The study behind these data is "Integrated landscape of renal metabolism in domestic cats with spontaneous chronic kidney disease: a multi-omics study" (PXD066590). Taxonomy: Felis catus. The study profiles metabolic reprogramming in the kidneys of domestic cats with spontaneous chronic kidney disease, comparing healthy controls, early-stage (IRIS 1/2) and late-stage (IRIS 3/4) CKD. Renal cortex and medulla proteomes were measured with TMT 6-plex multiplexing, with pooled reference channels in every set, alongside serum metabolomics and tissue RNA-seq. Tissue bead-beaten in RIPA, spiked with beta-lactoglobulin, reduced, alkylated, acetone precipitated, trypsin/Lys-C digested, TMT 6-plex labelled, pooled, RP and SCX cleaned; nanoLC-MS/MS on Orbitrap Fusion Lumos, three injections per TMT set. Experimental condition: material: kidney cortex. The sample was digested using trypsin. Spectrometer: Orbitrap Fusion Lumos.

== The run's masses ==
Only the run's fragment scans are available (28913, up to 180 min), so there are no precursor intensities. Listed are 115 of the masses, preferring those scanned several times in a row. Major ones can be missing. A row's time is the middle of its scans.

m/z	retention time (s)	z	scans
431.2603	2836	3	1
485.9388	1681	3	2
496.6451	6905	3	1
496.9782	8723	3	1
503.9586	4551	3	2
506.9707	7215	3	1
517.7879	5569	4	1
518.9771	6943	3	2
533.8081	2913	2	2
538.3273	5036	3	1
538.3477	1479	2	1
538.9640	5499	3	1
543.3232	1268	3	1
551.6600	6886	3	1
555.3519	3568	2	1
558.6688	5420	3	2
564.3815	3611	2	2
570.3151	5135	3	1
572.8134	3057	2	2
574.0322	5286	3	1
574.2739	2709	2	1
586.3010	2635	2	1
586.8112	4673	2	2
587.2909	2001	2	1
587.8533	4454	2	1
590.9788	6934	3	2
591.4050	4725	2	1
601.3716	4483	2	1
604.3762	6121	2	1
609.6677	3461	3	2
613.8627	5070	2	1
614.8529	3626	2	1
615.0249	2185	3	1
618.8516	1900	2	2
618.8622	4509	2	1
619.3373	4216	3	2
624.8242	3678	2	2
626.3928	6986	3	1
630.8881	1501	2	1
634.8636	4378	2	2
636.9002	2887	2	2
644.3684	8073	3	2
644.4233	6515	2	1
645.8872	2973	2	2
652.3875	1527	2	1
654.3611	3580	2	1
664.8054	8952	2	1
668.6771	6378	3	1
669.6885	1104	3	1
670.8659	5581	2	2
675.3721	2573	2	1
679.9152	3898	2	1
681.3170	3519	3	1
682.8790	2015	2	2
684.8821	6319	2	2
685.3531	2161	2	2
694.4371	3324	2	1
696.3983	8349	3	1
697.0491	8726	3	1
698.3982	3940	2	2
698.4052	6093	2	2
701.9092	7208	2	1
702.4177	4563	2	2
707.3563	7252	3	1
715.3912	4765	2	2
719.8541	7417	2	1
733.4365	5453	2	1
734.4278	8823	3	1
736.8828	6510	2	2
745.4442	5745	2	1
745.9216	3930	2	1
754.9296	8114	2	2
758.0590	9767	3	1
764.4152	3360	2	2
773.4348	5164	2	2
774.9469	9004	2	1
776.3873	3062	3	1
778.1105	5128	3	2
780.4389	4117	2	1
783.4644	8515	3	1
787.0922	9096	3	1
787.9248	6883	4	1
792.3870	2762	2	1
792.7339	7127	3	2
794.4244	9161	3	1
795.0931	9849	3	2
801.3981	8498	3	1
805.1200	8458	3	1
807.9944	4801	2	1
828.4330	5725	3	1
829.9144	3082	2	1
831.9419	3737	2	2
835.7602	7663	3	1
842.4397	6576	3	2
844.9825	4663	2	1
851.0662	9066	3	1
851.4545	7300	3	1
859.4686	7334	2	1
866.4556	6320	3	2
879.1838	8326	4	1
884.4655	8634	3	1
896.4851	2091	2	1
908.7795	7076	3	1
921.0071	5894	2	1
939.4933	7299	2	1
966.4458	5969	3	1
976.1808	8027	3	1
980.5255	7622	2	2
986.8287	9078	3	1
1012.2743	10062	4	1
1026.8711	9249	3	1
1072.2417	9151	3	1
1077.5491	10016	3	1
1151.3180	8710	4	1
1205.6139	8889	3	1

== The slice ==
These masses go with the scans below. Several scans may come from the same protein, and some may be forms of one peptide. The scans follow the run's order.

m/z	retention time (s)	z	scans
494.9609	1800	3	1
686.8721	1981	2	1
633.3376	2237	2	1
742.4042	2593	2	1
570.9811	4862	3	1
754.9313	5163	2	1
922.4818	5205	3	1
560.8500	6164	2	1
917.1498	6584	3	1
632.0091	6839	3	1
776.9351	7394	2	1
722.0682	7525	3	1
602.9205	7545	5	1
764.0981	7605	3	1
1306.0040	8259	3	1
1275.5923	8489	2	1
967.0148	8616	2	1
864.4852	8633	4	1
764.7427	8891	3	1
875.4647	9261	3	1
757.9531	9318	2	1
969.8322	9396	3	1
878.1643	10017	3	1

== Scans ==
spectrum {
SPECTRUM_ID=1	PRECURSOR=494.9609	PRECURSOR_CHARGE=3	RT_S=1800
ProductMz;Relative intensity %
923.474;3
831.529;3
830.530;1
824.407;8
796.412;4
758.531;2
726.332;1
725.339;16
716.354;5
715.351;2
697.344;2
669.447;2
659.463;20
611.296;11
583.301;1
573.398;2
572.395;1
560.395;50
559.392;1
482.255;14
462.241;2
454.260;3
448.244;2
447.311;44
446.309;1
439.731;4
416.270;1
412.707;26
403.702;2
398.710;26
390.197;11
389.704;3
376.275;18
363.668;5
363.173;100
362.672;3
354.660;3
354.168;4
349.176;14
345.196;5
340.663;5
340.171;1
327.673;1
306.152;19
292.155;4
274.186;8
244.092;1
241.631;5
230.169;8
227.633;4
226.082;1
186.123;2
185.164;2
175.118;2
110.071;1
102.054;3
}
Leading candidate: (+229.16)-DHENVVIAK(+229.16) (prob. 99%)
Fragment assignments: 102.05 is immonium E, 110.07 is immonium H, 226.08 is int. EN-H2O, 230.17 is tag ion, 241.63 is b2^2+, 244.09 is int. EN, 306.15 is b3^2+, 345.20 is b1, 354.17 is b4-H2O^2+, 354.66 is b4-NH3^2+, 363.17 is b4^2+, 376.28 is y1, 403.70 is b5-H2O^2+, 412.71 is b5^2+, 447.31 is y2, 454.26 is a2, 462.24 is b6^2+, 482.26 is b2, 560.40 is y3, 583.30 is a3, 611.30 is b3, 659.46 is y4, 697.34 is a4, 725.34 is b4, 758.53 is y5, 796.41 is a5, 824.41 is b5, 923.47 is b6

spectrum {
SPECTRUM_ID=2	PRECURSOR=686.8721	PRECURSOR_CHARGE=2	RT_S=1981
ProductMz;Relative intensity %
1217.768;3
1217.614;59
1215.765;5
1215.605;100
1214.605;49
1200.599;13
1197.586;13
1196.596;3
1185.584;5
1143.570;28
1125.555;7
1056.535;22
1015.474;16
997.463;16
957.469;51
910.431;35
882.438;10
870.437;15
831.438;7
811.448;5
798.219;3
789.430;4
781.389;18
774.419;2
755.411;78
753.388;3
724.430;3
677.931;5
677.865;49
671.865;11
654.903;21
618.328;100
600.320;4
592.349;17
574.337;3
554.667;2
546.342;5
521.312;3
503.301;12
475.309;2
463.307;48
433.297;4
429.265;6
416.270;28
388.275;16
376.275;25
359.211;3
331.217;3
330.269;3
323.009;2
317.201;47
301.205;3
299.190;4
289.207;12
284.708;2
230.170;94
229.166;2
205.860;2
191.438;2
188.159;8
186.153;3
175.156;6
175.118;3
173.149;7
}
Leading candidate: (+229.16)-SVSDYESK(+229.16) (prob. 99%)
Fragment assignments: 230.17 is tag ion, 289.21 is a1, 317.20 is b1, 376.28 is y1, 388.28 is a2, 416.27 is b2, 463.31 is y2, 475.31 is a3, 503.30 is b3, 574.34 is y3-H2O, 592.35 is y3, 600.32 is b4-H2O, 618.33 is b4, 677.87 is prec-H2O^2+, 755.41 is y4, 781.39 is b5, 870.44 is y5, 882.44 is a6, 910.43 is b6, 957.47 is y6, 997.46 is b7, 1056.54 is y7

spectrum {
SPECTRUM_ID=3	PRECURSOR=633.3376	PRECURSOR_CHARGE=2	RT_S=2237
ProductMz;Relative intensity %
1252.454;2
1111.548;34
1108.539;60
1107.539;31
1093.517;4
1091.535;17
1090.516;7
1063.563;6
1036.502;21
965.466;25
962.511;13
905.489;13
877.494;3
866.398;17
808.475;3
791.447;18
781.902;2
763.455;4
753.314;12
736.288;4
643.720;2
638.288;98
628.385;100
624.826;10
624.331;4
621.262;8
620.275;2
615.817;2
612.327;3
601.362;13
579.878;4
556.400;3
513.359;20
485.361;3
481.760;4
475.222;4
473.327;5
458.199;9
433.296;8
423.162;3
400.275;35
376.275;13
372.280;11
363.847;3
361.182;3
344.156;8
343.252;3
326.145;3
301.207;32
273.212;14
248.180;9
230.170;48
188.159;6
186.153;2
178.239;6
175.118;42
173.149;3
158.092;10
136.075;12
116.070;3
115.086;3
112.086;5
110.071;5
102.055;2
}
Leading candidate: (+229.16)-AVIDYNGER (prob. 99%)
Fragment assignments: 102.06 is immonium E, 112.09 is immonium R-NH3, 136.08 is immonium Y, 158.09 is y1-NH3, 175.12 is y1, 230.17 is tag ion, 273.21 is a1, 301.21 is b1, 344.16 is y3-NH3, 361.18 is y3, 372.28 is a2, 400.28 is b2, 458.20 is y4-NH3, 475.22 is y4, 485.36 is a3, 513.36 is b3, 620.28 is y5-H2O, 621.26 is y5-NH3, 624.33 is prec-H2O^2+, 624.83 is prec-NH3^2+, 628.39 is b4, 638.29 is y5, 736.29 is y6-NH3, 753.31 is y6, 763.46 is a5, 791.45 is b5, 866.40 is y7, 877.49 is a6, 905.49 is b6, 962.51 is b7, 965.47 is y8

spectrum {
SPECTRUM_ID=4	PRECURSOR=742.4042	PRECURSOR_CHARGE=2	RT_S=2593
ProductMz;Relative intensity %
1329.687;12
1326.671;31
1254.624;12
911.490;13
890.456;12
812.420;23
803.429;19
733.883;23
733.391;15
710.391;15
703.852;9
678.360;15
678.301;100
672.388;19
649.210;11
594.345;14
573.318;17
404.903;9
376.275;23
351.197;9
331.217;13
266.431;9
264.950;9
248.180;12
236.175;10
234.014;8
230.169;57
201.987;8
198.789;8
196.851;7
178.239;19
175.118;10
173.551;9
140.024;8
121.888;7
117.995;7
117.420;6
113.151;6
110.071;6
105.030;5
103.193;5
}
Leading candidate: (+229.16)-TNQVMSSMK(+229.16) (prob. 99%)
Fragment assignments: 230.17 is tag ion, 331.22 is b1, 376.28 is y1, 573.32 is b3, 594.35 is y3, 672.39 is b4, 733.39 is prec-H2O^2+, 733.88 is prec-NH3^2+, 803.43 is b5, 812.42 is y5, 890.46 is b6, 911.49 is y6

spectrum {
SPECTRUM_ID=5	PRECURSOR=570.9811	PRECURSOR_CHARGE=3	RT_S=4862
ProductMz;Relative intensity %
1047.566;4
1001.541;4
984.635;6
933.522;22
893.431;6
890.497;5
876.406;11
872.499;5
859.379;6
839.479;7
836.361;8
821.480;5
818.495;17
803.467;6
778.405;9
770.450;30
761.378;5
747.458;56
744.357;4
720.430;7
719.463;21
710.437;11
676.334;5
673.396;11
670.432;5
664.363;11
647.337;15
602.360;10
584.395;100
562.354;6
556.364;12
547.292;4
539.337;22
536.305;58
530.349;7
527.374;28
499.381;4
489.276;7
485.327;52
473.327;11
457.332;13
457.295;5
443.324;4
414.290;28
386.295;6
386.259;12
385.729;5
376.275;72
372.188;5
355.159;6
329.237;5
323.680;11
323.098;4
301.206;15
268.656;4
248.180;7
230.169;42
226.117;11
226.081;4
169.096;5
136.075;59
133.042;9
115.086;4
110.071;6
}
Leading candidate: (+229.16)-ALLGYADNQC(+57.02)K(+229.16) (prob. 99%)
Fragment assignments: 133.04 is immonium C(cam), 136.08 is immonium Y, 230.17 is tag ion, 268.66 is y2^2+, 301.21 is b1, 376.28 is y1, 386.30 is a2, 414.29 is b2, 499.38 is a3, 527.37 is b3, 536.31 is y2, 584.40 is b4, 647.34 is y3-NH3, 664.36 is y3, 719.46 is a5, 747.46 is b5, 761.38 is y4-NH3, 778.41 is y4, 818.50 is b6, 876.41 is y5-NH3, 893.43 is y5, 933.52 is b7, 1047.57 is b8

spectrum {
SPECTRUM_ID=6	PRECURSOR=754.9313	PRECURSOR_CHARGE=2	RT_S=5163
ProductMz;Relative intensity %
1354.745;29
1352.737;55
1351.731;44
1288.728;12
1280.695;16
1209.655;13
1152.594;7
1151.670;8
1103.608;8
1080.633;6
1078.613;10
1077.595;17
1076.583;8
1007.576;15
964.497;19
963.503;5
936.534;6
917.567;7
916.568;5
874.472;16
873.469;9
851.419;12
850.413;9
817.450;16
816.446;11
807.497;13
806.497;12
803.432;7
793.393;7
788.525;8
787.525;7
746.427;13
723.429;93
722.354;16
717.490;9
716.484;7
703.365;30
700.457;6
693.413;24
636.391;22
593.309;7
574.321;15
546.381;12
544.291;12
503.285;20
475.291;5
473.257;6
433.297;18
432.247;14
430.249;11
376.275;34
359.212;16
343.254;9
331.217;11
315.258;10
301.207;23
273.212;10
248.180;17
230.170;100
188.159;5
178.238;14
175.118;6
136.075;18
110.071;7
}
Leading candidate: (+229.16)-AMAAELGPYK(+229.16) (prob. 99%)
Fragment assignments: 136.08 is immonium Y, 230.17 is tag ion, 273.21 is a1, 301.21 is b1, 376.28 is y1, 432.25 is b2, 475.29 is a3, 503.29 is b3, 574.32 is b4, 636.39 is y3, 693.41 is y4, 703.37 is b5, 806.50 is y5, 816.45 is b6, 873.47 is b7
Apparently also in the isolation window: (+229.16)-EAYEAGLIGK(+229.16)/2 at m/z 754.94, with 430.25 is b2, 433.30 is y2, 546.38 is y3, 593.31 is b3, 716.48 is y5, 722.35 is b4, 787.53 is y6, 793.39 is b5, 850.41 is b6, 916.57 is y7, 963.50 is b7, 1076.58 is b8

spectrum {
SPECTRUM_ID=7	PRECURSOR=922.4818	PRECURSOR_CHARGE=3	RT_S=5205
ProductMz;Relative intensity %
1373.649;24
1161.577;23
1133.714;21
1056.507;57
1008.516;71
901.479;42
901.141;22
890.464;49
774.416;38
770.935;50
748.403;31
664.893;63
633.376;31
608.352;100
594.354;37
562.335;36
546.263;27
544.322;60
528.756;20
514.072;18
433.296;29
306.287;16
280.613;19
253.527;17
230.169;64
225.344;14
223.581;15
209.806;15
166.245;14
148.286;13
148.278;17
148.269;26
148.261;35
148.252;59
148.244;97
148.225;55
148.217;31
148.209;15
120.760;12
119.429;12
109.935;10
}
Leading candidate: (+229.16)-LEK(+229.16)EEQIPDGM(+15.99)C(+57.02)IDAEGK(+229.16) (prob. 90%)
Fragment assignments: 230.17 is tag ion, 433.30 is y2, 544.32 is b5^2+, 562.34 is y3, 608.35 is b6^2+, 633.38 is y4, 664.89 is b7^2+, 748.40 is y5, 770.94 is b9^2+, 1161.58 is y9-CH4SO, 1373.65 is y11-CH4SO

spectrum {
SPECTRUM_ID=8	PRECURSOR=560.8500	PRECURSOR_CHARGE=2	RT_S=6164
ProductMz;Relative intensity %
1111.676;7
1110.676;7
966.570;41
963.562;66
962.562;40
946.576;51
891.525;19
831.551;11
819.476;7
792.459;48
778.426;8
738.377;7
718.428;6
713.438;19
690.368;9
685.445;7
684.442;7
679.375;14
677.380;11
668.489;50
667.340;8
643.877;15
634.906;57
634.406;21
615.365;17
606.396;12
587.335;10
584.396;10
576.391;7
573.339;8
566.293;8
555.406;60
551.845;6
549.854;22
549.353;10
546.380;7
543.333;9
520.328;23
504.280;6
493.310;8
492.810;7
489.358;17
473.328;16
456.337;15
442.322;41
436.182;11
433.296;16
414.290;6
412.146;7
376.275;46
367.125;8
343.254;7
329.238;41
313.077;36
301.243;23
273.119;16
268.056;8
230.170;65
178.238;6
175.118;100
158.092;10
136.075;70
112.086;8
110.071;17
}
Leading candidate: (+229.16)-IVIYIDR (prob. 45%); else (+229.16)-LVLYIDR (prob. 45%)
These differ only by I and L, which have the same mass.
Fragment assignments, assuming the first: 112.09 is immonium R-NH3, 136.08 is immonium Y, 158.09 is y1-NH3, 175.12 is y1, 230.17 is tag ion, 273.12 is y2-NH3, 343.25 is b1, 442.32 is b2, 551.85 is prec-H2O^2+, 555.41 is b3, 566.29 is y4, 679.38 is y5, 831.55 is b5, 946.58 is b6

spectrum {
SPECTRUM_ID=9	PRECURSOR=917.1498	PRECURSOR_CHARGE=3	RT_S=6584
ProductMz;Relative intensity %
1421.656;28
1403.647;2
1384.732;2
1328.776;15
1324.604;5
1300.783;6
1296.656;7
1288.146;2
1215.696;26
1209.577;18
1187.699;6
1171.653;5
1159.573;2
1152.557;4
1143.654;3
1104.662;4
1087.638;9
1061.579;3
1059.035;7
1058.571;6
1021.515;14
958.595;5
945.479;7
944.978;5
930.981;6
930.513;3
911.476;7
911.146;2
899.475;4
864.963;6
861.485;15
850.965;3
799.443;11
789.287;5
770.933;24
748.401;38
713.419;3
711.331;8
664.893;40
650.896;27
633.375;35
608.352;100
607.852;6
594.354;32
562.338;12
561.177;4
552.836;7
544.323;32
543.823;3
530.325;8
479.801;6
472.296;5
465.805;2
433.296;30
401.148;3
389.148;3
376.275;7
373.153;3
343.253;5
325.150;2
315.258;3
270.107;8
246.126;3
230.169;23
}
Compared with scan 7, the neutral mass is about 16.00 Da lighter. Shared peaks include that scan's b5^2+, b6^2+, b7^2+, b9^2+, y2, y3, y4 and y5.
Leading candidate: (+229.16)-LEK(+229.16)EEQIPDGMC(+57.02)IDAEGK(+229.16) (prob. 99%)
Fragment assignments: 230.17 is tag ion, 270.11 is int. PDG, 315.26 is a1, 343.25 is b1, 376.28 is y1, 389.15 is int. C(+57.02)ID, 401.15 is int. PDGM, 433.30 is y2, 472.30 is b2, 479.80 is b4^2+, 544.32 is b5^2+, 561.18 is int. PDGMC(+57.02), 562.34 is y3, 608.35 is b6^2+, 633.38 is y4, 664.89 is b7^2+, 711.33 is y11^2+, 713.42 is b8^2+, 748.40 is y5, 770.93 is b9^2+, 799.44 is b10^2+, 861.49 is y6, 864.96 is b11^2+, 911.15 is prec-H2O^3+, 911.48 is prec-NH3^3+, 944.98 is b12^2+, 945.48 is b12^2+ 13C, 958.60 is b4, 1021.52 is y7, 1059.04 is b14^2+, 1087.64 is b5, 1152.56 is y8, 1187.70 is a6, 1209.58 is y9, 1215.70 is b6, 1300.78 is a7, 1324.60 is y10, 1328.78 is b7, 1403.65 is y11-H2O, 1421.66 is y11

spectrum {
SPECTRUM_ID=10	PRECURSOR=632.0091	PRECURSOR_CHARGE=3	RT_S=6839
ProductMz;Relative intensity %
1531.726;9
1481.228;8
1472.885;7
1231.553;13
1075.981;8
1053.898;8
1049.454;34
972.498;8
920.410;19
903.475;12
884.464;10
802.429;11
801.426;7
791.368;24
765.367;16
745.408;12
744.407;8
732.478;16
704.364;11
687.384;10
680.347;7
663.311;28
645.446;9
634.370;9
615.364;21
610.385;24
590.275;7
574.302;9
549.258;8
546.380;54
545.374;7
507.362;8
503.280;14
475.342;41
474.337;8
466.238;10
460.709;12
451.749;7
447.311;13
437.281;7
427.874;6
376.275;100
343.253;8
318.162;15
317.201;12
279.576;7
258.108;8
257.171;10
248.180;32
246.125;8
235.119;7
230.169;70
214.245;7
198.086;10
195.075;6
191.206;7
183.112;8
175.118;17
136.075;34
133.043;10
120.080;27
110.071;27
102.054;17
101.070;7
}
Leading candidate: (+229.16)-SWC(+57.02)QEELSVAVK(+229.16) (prob. 99%)
Fragment assignments: 101.07 is immonium Q, 102.05 is immonium E, 133.04 is immonium C(cam), 230.17 is tag ion, 317.20 is b1, 376.28 is y1, 475.34 is y2, 503.28 is b2, 546.38 is y3, 645.45 is y4, 663.31 is b3, 732.48 is y5, 791.37 is b4, 920.41 is b5, 1049.45 is b6, 1231.55 is b8-H2O

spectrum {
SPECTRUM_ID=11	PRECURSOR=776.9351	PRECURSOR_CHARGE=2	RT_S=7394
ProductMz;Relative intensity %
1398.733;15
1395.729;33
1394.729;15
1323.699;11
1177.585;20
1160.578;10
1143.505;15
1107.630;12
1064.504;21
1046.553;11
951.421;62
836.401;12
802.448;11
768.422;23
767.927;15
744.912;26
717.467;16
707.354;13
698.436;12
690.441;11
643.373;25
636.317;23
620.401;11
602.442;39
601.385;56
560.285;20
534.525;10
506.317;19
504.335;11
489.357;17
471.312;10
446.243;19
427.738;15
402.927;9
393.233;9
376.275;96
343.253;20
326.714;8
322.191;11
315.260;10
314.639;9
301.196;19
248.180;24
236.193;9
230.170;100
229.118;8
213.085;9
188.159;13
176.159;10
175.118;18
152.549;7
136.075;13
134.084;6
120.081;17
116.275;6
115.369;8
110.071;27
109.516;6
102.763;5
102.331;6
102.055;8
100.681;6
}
Leading candidate: (+229.16)-SENFEDLLK(+229.16) (prob. 99%)
Fragment assignments: 102.06 is immonium E, 120.08 is immonium F, 230.17 is tag ion, 376.28 is y1, 446.24 is b2, 489.36 is y2, 560.29 is b3, 602.44 is y3, 707.35 is b4, 717.47 is y4, 767.93 is prec-H2O^2+, 768.42 is prec-NH3^2+, 836.40 is b5, 951.42 is b6, 1064.50 is b7, 1177.59 is b8

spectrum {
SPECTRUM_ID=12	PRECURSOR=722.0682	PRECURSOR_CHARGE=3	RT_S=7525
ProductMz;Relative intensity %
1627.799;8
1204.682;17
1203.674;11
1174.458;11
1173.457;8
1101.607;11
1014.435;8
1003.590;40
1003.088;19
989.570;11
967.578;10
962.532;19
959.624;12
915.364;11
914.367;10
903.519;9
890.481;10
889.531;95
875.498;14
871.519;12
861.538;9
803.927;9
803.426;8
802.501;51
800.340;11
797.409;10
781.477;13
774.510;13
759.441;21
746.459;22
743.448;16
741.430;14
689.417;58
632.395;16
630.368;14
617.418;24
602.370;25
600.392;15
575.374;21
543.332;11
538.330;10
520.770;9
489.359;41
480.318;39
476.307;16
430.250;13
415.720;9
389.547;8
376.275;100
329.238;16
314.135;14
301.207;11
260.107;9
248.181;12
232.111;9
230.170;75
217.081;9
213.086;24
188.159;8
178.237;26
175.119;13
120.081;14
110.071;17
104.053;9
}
Leading candidate: (+229.16)-VFVGGLSPDTSEEQIK(+229.16) (prob. 99%)
Fragment assignments: 120.08 is immonium F, 213.09 is int. PD, 217.08 is int. DT, 230.17 is tag ion, 314.14 is int. PDT, 329.24 is b1, 376.28 is y1, 476.31 is b2, 489.36 is y2, 575.37 is b3, 600.39 is y3-NH3, 617.42 is y3, 632.40 is b4, 689.42 is b5, 746.46 is y4, 774.51 is a6, 802.50 is b6, 861.54 is a7, 871.52 is b7-H2O, 875.50 is y5, 889.53 is b7, 962.53 is y6, 1101.61 is b9

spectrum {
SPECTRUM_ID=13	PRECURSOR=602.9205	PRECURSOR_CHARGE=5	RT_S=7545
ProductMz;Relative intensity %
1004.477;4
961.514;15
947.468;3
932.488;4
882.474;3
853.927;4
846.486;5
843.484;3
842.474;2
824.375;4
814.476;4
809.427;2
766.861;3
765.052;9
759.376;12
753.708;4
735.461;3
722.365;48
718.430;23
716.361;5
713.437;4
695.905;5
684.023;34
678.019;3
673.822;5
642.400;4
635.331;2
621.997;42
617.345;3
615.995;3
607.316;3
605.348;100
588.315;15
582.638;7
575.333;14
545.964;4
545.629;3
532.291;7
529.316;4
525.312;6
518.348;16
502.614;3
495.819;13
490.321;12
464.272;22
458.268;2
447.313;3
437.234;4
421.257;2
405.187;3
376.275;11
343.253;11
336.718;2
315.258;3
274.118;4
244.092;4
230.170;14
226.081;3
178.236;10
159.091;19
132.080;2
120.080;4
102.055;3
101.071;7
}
Leading candidate: (+229.16)-IFDLQDWTQEDERDK(+229.16)DAAK(+229.16) (prob. 99%)
Fragment assignments: 101.07 is immonium Q, 102.06 is immonium E, 120.08 is immonium F, 159.09 is immonium W, 230.17 is tag ion, 244.09 is int. QD, 315.26 is a1, 343.25 is b1, 376.28 is y1, 421.26 is y7^3+, 447.31 is y2, 464.27 is y8^3+, 490.32 is b2, 495.82 is y5^2+, 502.61 is y9^3+, 518.35 is y3, 545.63 is y10^3+, 545.96 is y10^3+ 13C, 588.32 is y11^3+, 605.35 is b3, 622.00 is y12^3+, 684.02 is y13^3+, 695.91 is y8^2+, 718.43 is b4, 722.37 is y14^3+, 765.05 is y15^3+, 809.43 is y10-NH3^2+, 846.49 is b5, 932.49 is y12^2+, 961.51 is b6

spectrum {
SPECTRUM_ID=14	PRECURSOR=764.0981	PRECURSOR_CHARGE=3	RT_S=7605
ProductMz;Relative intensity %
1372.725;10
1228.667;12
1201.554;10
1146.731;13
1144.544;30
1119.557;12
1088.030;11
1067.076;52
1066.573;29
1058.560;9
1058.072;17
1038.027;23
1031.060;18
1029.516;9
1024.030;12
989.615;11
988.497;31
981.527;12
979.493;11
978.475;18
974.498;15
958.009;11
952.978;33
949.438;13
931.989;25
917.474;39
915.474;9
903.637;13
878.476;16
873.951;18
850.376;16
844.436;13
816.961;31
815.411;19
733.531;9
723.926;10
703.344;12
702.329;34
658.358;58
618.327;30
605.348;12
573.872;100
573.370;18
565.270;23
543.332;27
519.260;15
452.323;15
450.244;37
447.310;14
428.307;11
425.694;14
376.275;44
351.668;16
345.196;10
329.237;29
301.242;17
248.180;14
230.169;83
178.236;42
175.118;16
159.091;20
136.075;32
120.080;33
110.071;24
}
Leading candidate: (+229.16)-VVDDWANDGWGLK(+229.16)K(+229.16) (prob. 99%)
Fragment assignments: 159.09 is immonium W, 230.17 is tag ion, 301.24 is a1, 329.24 is b1, 376.28 is y1, 428.31 is b2, 452.32 is y4^2+, 543.33 is b3, 573.87 is y6^2+, 658.36 is b4, 723.93 is y9^2+, 733.53 is y2, 816.96 is y10^2+, 844.44 is b5, 903.64 is y4, 915.47 is b6, 931.99 is y12^2+, 958.01 is b13^2+, 981.53 is y13^2+, 1029.52 is b7, 1144.54 is b8, 1146.73 is y6, 1201.55 is b9

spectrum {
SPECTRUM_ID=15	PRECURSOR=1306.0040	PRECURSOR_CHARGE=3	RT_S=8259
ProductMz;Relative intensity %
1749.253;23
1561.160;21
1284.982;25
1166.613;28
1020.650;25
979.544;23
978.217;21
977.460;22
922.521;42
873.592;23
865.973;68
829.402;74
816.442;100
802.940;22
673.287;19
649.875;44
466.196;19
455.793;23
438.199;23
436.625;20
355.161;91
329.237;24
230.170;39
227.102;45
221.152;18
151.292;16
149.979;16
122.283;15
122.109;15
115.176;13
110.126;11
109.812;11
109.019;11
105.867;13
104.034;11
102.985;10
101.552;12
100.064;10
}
Leading candidate: (+229.16)-VGGTK(+229.16)PAGGDFGEVLNSTANASATSEPLPEQTQGGL (prob. 60%); else something else (prob. 40%)
Fragment assignments: 230.17 is tag ion, 329.24 is b1, 355.16 is int. PEQ, 649.88 is b10^2+, 816.44 is b13^2+, 829.40 is y8, 865.97 is b14^2+, 922.52 is b15^2+, 979.54 is b16^2+

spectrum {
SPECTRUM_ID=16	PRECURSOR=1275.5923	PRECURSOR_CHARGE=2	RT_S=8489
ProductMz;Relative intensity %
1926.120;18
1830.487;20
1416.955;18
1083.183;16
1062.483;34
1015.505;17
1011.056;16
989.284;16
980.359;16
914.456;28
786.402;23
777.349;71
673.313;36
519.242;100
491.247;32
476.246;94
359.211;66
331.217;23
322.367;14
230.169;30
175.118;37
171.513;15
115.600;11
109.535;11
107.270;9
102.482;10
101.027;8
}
Leading candidate: (+229.16)-EC(+57.02)PGIQTVC(+57.02)VDLGDWDATER (prob. 99%)
Fragment assignments: 175.12 is y1, 230.17 is tag ion, 331.22 is a1, 359.21 is b1, 476.25 is y4, 491.25 is a2, 519.24 is b2, 673.31 is b4, 777.35 is y6, 786.40 is b5, 914.46 is b6, 1015.51 is b7, 1062.48 is y9

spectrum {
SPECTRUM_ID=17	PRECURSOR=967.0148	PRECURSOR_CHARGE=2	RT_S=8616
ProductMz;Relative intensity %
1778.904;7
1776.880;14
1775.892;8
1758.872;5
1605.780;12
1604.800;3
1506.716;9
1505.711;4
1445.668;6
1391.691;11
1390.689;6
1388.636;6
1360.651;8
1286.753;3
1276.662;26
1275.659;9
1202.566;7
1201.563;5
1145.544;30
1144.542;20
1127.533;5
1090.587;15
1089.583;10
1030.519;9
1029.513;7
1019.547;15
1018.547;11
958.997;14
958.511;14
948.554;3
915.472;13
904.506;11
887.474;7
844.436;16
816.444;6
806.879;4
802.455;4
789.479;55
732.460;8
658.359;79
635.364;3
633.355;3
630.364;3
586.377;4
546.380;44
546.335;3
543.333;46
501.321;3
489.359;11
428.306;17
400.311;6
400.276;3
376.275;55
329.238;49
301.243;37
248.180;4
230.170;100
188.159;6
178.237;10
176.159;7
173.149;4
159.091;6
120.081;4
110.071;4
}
Relative to scan 14, the neutral mass is about 357.26 Da lighter. Recurring here: that scan's b3, b4, b5, b6, b7, b8, b9 and y1. Moved by the same mass: that scan's y4 to 546.38 (y3 here), y6 to 789.48 (y5 here).
Leading candidate: (+229.16)-VVDDWANDGWGLK(+229.16) (prob. 99%)
Fragment assignments: 159.09 is immonium W, 230.17 is tag ion, 301.24 is a1, 329.24 is b1, 376.28 is y1, 400.31 is a2, 428.31 is b2, 489.36 is y2, 543.33 is b3, 546.38 is y3, 630.36 is a4, 658.36 is b4, 732.46 is y4, 789.48 is y5, 816.44 is a5, 844.44 is b5, 887.47 is y6-NH3, 904.51 is y6, 915.47 is b6, 1018.55 is y7, 1029.51 is b7, 1030.52 is b7 13C, 1089.58 is y8, 1144.54 is b8, 1201.56 is b9, 1202.57 is b9 13C, 1275.66 is y9, 1390.69 is y10, 1505.71 is y11, 1604.80 is y12

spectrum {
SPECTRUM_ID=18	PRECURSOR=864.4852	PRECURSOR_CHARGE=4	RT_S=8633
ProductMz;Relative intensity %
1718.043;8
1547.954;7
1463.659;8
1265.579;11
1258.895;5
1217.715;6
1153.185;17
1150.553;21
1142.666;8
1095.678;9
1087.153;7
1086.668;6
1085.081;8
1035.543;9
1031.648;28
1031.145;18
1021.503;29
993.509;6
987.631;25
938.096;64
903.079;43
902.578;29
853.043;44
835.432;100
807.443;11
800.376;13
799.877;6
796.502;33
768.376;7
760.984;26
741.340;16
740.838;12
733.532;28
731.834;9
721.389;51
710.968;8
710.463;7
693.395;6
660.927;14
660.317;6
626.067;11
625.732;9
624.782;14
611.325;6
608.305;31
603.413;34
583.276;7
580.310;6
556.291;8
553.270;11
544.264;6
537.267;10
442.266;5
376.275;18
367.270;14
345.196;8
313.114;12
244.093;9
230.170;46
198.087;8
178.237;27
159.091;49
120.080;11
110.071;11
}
Leading candidate: (+229.16)-FC(+57.02)ALNWEDQSVAVLATVDK(+229.16)DK(+229.16)K(+229.16) selected as M+1 (prob. 95%)
Fragment assignments: 120.08 is immonium F, 159.09 is immonium W, 230.17 is tag ion, 244.09 is int. DQ, 367.27 is y2^2+, 376.28 is y1, 537.27 is b2, 580.31 is a3, 603.41 is y4^2+, 608.31 is b3, 625.73 is y11^3+, 626.07 is y11^3+ 13C, 660.93 is y5^2+, 693.40 is a4, 710.46 is y6^2+, 710.97 is y6^2+ 13C, 721.39 is b4, 733.53 is y2, 760.98 is y7^2+, 796.50 is y8^2+, 835.43 is b5, 853.04 is y9^2+, 902.58 is y10^2+, 903.08 is y10^2+ 13C, 938.10 is y11^2+, 987.63 is y12^2+, 993.51 is a6, 1021.50 is b6, 1031.15 is y13^2+, 1031.65 is y13^2+ 13C, 1086.67 is y14-NH3^2+, 1150.55 is b7, 1265.58 is b8

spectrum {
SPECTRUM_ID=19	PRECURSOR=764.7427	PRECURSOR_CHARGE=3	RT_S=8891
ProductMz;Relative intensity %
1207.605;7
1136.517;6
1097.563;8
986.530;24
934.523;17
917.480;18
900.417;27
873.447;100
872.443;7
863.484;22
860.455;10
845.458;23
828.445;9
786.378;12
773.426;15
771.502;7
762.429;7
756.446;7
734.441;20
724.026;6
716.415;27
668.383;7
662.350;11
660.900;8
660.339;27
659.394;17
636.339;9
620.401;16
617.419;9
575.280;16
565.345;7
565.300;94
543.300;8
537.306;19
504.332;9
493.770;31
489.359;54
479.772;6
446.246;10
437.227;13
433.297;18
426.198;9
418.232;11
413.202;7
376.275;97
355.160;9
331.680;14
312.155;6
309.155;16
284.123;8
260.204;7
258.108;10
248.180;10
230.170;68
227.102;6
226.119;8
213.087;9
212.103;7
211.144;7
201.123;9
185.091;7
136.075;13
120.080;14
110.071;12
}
Leading candidate: (+229.16)-MGFPPNIVDSAAENMIK(+229.16) (prob. 99%)
Fragment assignments: 120.08 is immonium F, 212.10 is int. PN, 230.17 is tag ion, 309.16 is int. PPN, 376.28 is y1, 418.23 is b2, 489.36 is y2, 537.31 is a3, 565.30 is b3, 620.40 is y3, 662.35 is b4, 734.44 is y4, 845.46 is a6, 863.48 is y5, 873.45 is b6, 934.52 is y6, 986.53 is b7

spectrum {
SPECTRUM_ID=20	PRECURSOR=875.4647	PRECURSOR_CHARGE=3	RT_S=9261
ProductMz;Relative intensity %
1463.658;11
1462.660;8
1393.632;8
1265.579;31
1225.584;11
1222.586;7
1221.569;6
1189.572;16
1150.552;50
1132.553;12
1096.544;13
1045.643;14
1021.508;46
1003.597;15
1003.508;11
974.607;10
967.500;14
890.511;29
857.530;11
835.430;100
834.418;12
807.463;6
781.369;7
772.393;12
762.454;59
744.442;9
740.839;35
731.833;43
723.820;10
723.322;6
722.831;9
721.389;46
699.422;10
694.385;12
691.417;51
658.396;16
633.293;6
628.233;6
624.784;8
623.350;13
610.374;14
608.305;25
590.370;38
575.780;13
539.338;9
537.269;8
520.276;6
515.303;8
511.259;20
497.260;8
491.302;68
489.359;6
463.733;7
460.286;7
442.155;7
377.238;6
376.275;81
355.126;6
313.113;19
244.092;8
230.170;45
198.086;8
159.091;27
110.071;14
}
Leading candidate: (+229.16)-FC(+57.02)ALNWEDQSVAVLATVDK(+229.16) (prob. 99%)
Fragment assignments: 159.09 is immonium W, 230.17 is tag ion, 244.09 is int. DQ, 376.28 is y1, 377.24 is b1, 491.30 is y2, 537.27 is b2, 590.37 is y3, 608.31 is b3, 691.42 is y4, 721.39 is b4, 744.44 is y5-H2O, 762.45 is y5, 835.43 is b5, 857.53 is y6-H2O, 974.61 is y7, 1003.51 is b6-H2O, 1021.51 is b6, 1045.64 is y8, 1150.55 is b7, 1265.58 is b8, 1393.63 is b9, 1462.66 is b10-H2O, 1463.66 is b10-H2O 13C

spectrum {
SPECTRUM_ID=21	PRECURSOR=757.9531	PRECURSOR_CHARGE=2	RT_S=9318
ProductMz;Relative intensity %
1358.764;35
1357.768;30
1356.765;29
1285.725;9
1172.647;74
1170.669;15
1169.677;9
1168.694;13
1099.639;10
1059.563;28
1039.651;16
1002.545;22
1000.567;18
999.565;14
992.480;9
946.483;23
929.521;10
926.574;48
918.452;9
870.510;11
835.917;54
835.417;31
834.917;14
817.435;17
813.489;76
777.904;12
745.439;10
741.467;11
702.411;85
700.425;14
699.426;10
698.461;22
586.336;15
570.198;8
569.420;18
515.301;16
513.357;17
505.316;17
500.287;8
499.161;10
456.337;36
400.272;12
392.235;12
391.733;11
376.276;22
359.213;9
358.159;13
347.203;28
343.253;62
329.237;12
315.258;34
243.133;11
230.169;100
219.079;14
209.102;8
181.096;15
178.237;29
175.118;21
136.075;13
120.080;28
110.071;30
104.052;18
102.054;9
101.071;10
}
Leading candidate: (+229.16)-IIIEDLLEATR (prob. 99%)
Fragment assignments: 102.05 is immonium E, 175.12 is y1, 230.17 is tag ion, 243.13 is int. IE, 315.26 is a1, 343.25 is b1, 347.20 is y3, 358.16 is int. IED, 456.34 is b2, 569.42 is b3, 698.46 is b4, 702.41 is y6, 813.49 is b5, 817.44 is y7, 926.57 is b6, 946.48 is y8, 1039.65 is b7, 1059.56 is y9, 1168.69 is b8, 1172.65 is y10

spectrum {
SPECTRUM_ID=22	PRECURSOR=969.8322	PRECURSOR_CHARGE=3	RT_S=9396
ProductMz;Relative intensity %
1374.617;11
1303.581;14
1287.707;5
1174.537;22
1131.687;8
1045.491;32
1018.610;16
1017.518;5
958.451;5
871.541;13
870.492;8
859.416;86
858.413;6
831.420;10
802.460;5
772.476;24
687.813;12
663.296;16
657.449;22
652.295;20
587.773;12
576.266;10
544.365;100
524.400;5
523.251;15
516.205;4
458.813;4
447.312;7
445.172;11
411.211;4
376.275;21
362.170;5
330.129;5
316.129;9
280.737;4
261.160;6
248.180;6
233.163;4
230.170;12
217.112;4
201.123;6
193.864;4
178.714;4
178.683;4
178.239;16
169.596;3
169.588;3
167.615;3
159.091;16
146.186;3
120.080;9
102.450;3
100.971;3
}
Leading candidate: (+229.16)-C(+57.02)GESPVWEEASDSLLFVDIPAK(+229.16) (prob. 99%)
Fragment assignments: 120.08 is immonium F, 159.09 is immonium W, 201.12 is int. SL, 230.17 is tag ion, 233.16 is int. LF-CO, 261.16 is int. LF, 316.13 is int. WE, 330.13 is int. EEA, 362.17 is int. FVD, 376.28 is y1, 445.17 is int. WEE, 447.31 is y2, 516.21 is int. WEEA, 544.37 is y3, 576.27 is b3, 657.45 is y4, 663.30 is b4, 772.48 is y5, 831.42 is a6, 859.42 is b6, 871.54 is y6, 1018.61 is y7, 1045.49 is b7, 1131.69 is y8, 1174.54 is b8, 1303.58 is b9, 1374.62 is b10

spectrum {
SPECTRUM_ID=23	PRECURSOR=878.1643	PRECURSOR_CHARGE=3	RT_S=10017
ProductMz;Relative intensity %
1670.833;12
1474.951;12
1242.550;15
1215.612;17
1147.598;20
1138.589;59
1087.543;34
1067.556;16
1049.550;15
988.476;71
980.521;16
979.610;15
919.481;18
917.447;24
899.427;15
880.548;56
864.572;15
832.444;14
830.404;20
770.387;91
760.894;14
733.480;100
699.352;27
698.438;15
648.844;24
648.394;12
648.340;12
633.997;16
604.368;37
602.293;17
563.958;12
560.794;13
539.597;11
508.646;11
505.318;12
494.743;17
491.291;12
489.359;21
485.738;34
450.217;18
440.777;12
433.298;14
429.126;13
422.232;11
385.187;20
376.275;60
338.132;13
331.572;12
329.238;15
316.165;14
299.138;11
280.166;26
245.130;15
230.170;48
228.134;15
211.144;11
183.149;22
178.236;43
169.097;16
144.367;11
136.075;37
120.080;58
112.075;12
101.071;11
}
Leading candidate: (+229.16)-GEPDAAPLSAPAFSLVFPFLK(+229.16) (prob. 99%)
Fragment assignments: 120.08 is immonium F, 230.17 is tag ion, 316.17 is int. PAF, 376.28 is y1, 440.78 is y5^2+, 489.36 is y2, 699.35 is b5, 733.48 is y4, 770.39 is b6, 880.55 is y5, 979.61 is y6, 980.52 is b8, 1049.55 is b9-H2O, 1067.56 is b9, 1138.59 is b10

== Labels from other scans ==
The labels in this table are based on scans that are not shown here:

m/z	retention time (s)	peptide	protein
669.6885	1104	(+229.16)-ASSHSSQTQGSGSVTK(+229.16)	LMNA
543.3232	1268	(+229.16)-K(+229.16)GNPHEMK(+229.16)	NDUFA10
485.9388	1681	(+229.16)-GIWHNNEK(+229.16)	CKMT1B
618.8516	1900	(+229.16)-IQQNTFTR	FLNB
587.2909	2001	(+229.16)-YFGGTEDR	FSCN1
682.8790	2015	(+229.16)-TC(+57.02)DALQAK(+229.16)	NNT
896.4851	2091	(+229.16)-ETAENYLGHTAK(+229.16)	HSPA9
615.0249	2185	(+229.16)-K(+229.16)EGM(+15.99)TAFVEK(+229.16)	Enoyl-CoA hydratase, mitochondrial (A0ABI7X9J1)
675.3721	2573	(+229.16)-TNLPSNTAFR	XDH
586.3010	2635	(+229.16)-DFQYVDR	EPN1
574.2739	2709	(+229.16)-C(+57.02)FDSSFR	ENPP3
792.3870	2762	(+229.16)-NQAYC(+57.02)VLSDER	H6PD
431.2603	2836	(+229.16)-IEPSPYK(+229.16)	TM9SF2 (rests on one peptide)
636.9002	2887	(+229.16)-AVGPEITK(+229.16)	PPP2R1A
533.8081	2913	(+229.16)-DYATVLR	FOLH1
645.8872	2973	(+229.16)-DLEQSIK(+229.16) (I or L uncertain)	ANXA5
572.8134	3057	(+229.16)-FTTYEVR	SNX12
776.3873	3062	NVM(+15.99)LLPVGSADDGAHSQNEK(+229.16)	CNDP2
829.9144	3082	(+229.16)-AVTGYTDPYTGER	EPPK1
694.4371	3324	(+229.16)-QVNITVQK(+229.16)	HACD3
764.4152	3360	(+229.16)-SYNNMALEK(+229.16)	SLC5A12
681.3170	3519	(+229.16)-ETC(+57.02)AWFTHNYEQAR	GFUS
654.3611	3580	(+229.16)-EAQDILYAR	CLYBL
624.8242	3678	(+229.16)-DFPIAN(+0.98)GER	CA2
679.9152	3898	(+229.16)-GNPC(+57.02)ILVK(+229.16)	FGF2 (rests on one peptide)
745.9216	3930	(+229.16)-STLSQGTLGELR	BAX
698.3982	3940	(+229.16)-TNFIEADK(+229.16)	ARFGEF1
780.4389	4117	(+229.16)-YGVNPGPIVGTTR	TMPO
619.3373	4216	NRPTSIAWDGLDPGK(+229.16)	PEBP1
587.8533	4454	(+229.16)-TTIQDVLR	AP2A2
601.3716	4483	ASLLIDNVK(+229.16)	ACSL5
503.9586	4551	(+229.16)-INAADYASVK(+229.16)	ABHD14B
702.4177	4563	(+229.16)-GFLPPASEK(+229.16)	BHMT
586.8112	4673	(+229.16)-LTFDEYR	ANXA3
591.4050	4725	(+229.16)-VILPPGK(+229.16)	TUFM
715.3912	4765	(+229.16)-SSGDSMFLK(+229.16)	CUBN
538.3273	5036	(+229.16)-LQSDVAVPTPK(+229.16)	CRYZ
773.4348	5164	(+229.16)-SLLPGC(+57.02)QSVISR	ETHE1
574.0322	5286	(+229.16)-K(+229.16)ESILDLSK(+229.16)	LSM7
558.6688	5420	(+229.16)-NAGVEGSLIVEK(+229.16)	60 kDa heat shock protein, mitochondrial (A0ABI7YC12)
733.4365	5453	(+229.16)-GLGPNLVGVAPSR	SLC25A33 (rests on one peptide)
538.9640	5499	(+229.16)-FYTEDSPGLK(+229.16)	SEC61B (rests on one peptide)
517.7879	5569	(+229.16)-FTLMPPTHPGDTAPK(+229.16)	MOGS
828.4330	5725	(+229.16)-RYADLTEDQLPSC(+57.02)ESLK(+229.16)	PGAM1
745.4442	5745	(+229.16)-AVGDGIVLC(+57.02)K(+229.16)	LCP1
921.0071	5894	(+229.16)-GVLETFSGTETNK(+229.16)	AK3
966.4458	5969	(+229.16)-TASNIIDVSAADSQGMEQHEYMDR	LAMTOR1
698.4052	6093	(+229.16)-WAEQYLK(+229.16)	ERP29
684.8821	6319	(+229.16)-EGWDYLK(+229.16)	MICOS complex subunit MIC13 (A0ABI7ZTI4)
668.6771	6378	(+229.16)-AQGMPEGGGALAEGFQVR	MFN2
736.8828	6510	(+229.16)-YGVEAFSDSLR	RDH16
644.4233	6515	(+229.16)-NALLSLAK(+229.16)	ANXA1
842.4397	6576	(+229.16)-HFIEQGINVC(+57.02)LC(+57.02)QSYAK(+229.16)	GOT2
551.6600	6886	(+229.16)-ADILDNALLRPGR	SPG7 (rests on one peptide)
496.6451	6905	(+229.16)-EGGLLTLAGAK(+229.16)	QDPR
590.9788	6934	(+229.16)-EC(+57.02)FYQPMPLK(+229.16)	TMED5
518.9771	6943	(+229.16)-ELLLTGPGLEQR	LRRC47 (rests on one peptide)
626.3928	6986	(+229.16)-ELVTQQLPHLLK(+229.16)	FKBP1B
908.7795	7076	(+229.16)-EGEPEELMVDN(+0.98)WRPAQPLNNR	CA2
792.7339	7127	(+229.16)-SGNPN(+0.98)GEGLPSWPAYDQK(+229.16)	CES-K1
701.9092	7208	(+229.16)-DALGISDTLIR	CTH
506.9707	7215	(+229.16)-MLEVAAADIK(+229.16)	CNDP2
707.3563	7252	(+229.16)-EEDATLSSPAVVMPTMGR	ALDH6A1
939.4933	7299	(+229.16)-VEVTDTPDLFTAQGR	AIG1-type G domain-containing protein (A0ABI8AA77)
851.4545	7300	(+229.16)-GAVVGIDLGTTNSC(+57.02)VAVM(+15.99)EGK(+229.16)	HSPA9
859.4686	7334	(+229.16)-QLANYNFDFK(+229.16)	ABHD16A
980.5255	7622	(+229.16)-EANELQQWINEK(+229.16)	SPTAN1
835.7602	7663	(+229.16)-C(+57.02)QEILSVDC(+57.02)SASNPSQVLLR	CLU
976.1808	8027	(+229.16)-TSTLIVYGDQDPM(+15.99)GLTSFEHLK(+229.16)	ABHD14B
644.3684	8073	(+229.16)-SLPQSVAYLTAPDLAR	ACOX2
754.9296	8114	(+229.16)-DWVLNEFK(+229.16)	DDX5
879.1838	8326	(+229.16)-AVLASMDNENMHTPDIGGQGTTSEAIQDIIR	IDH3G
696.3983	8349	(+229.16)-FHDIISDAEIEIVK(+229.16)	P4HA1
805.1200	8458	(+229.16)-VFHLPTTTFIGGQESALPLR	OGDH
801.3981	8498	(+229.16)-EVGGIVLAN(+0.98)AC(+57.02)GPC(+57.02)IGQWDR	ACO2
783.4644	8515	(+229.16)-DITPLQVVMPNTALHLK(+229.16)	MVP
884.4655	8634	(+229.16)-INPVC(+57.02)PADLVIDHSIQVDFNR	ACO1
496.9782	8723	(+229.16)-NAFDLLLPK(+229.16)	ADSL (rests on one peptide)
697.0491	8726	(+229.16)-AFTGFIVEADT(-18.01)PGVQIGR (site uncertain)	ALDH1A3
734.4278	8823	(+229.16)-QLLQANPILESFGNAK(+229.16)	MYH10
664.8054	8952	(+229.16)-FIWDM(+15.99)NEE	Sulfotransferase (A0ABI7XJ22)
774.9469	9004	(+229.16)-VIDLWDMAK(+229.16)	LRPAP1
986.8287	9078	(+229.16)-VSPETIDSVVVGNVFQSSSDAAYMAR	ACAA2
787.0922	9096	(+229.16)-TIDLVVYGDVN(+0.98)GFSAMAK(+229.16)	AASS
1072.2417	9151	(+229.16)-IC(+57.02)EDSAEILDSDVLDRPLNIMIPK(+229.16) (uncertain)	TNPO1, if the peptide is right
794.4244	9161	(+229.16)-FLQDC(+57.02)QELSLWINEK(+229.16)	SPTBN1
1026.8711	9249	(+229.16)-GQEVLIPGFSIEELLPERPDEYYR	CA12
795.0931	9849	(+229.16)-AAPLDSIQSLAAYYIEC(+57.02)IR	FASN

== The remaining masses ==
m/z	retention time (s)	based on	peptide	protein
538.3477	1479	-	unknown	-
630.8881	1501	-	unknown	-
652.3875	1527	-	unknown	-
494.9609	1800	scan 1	(+229.16)-DHENVVIAK(+229.16)	P4HB
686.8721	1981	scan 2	(+229.16)-SVSDYESK(+229.16)	P4HB
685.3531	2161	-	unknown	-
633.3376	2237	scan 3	(+229.16)-AVIDYNGER	P4HB
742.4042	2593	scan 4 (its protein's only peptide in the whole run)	(+229.16)-TNQVMSSMK(+229.16)	RUFY1 (rests on one peptide)
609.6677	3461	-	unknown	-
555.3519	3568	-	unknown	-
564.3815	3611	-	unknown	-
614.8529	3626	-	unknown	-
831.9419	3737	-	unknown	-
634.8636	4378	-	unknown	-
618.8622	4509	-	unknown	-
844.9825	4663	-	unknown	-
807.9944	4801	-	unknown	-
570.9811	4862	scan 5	(+229.16)-ALLGYADNQC(+57.02)K(+229.16)	CALB2
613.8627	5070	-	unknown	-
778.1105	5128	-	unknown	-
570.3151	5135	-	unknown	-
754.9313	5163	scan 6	(+229.16)-AMAAELGPYK(+229.16)	Carbonyl reductase [NADPH] 2-like (A0ABI7Y459)
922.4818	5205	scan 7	(+229.16)-LEK(+229.16)EEQIPDGM(+15.99)C(+57.02)IDAEGK(+229.16)	RGN
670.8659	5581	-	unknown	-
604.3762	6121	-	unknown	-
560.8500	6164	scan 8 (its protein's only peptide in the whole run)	(+229.16)-IVIYIDR (I or L uncertain)	PRDM10 (rests on one peptide)
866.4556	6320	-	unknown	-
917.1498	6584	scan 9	(+229.16)-LEK(+229.16)EEQIPDGMC(+57.02)IDAEGK(+229.16)	RGN
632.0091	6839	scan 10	(+229.16)-SWC(+57.02)QEELSVAVK(+229.16)	GCN1
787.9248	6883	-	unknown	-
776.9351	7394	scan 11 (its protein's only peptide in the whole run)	(+229.16)-SENFEDLLK(+229.16)	Cytosolic fatty-acid binding proteins domain-containing protein (A0ABI7X0P1) (rests on one peptide)
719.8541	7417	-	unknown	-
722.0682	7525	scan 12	(+229.16)-VFVGGLSPDTSEEQIK(+229.16)	HNRNPDL
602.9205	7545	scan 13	(+229.16)-IFDLQDWTQEDERDK(+229.16)DAAK(+229.16)	SUCLA2
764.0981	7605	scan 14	(+229.16)-VVDDWANDGWGLK(+229.16)K(+229.16)	CANX
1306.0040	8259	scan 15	(+229.16)-VGGTK(+229.16)PAGGDFGEVLNSTANASATSEPLPEQTQGGL (uncertain)	TPD52, if the peptide is right
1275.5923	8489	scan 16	(+229.16)-EC(+57.02)PGIQTVC(+57.02)VDLGDWDATER	Carbonyl reductase [NADPH] 2-like (A0ABI7Y459)
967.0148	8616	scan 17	(+229.16)-VVDDWANDGWGLK(+229.16)	CANX
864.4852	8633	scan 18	(+229.16)-FC(+57.02)ALNWEDQSVAVLATVDK(+229.16)DK(+229.16)K(+229.16) selected as M+1	RGN
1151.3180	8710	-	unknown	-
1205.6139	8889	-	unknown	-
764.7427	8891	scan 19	(+229.16)-MGFPPNIVDSAAENMIK(+229.16)	SUCLA2
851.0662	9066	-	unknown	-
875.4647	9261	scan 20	(+229.16)-FC(+57.02)ALNWEDQSVAVLATVDK(+229.16)	RGN
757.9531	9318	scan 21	(+229.16)-IIIEDLLEATR	GCN1
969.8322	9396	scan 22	(+229.16)-C(+57.02)GESPVWEEASDSLLFVDIPAK(+229.16)	RGN
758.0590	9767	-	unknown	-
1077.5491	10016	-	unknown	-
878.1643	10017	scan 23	(+229.16)-GEPDAAPLSAPAFSLVFPFLK(+229.16)	GCN1
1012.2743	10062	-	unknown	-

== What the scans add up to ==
- Scans 1, 2 and 3: 3 peptides of Protein disulfide-isomerase (P4HB, A0ABI7YP54). These scans cover residues 266-273, 418-426 and 455-463 of its 510 residues.
- Scans 6 and 16: 2 peptides of Carbonyl reductase [NADPH] 2-like (A0ABI7Y459). These scans cover residues 120-139 and 232-241 of its 314 residues.
- Scans 7, 9, 18, 20 and 22: 4 peptides of Regucalcin (RGN, A0ABI7W8U4). These scans cover residues 102-123, 163-184 and 282-299 of its 385 residues.
- Scans 10, 21 and 23: 3 peptides of TOG domain-containing protein (GCN1, A0ABI7ZU50). These scans cover residues 981-992, 1010-1030 and 2195-2205 of its 2715 residues.
- Scans 13 and 19: 2 peptides of Succinate--CoA ligase [ADP-forming] subunit beta, mitochondrial (SUCLA2, A0ABI7ZC75). These scans cover residues 230-246 and 292-310 of its 467 residues.
- Scans 14 and 17: 2 peptides of Calnexin (CANX, A0ABI7ZKC6). These scans cover residues 447-460 of its 553 residues.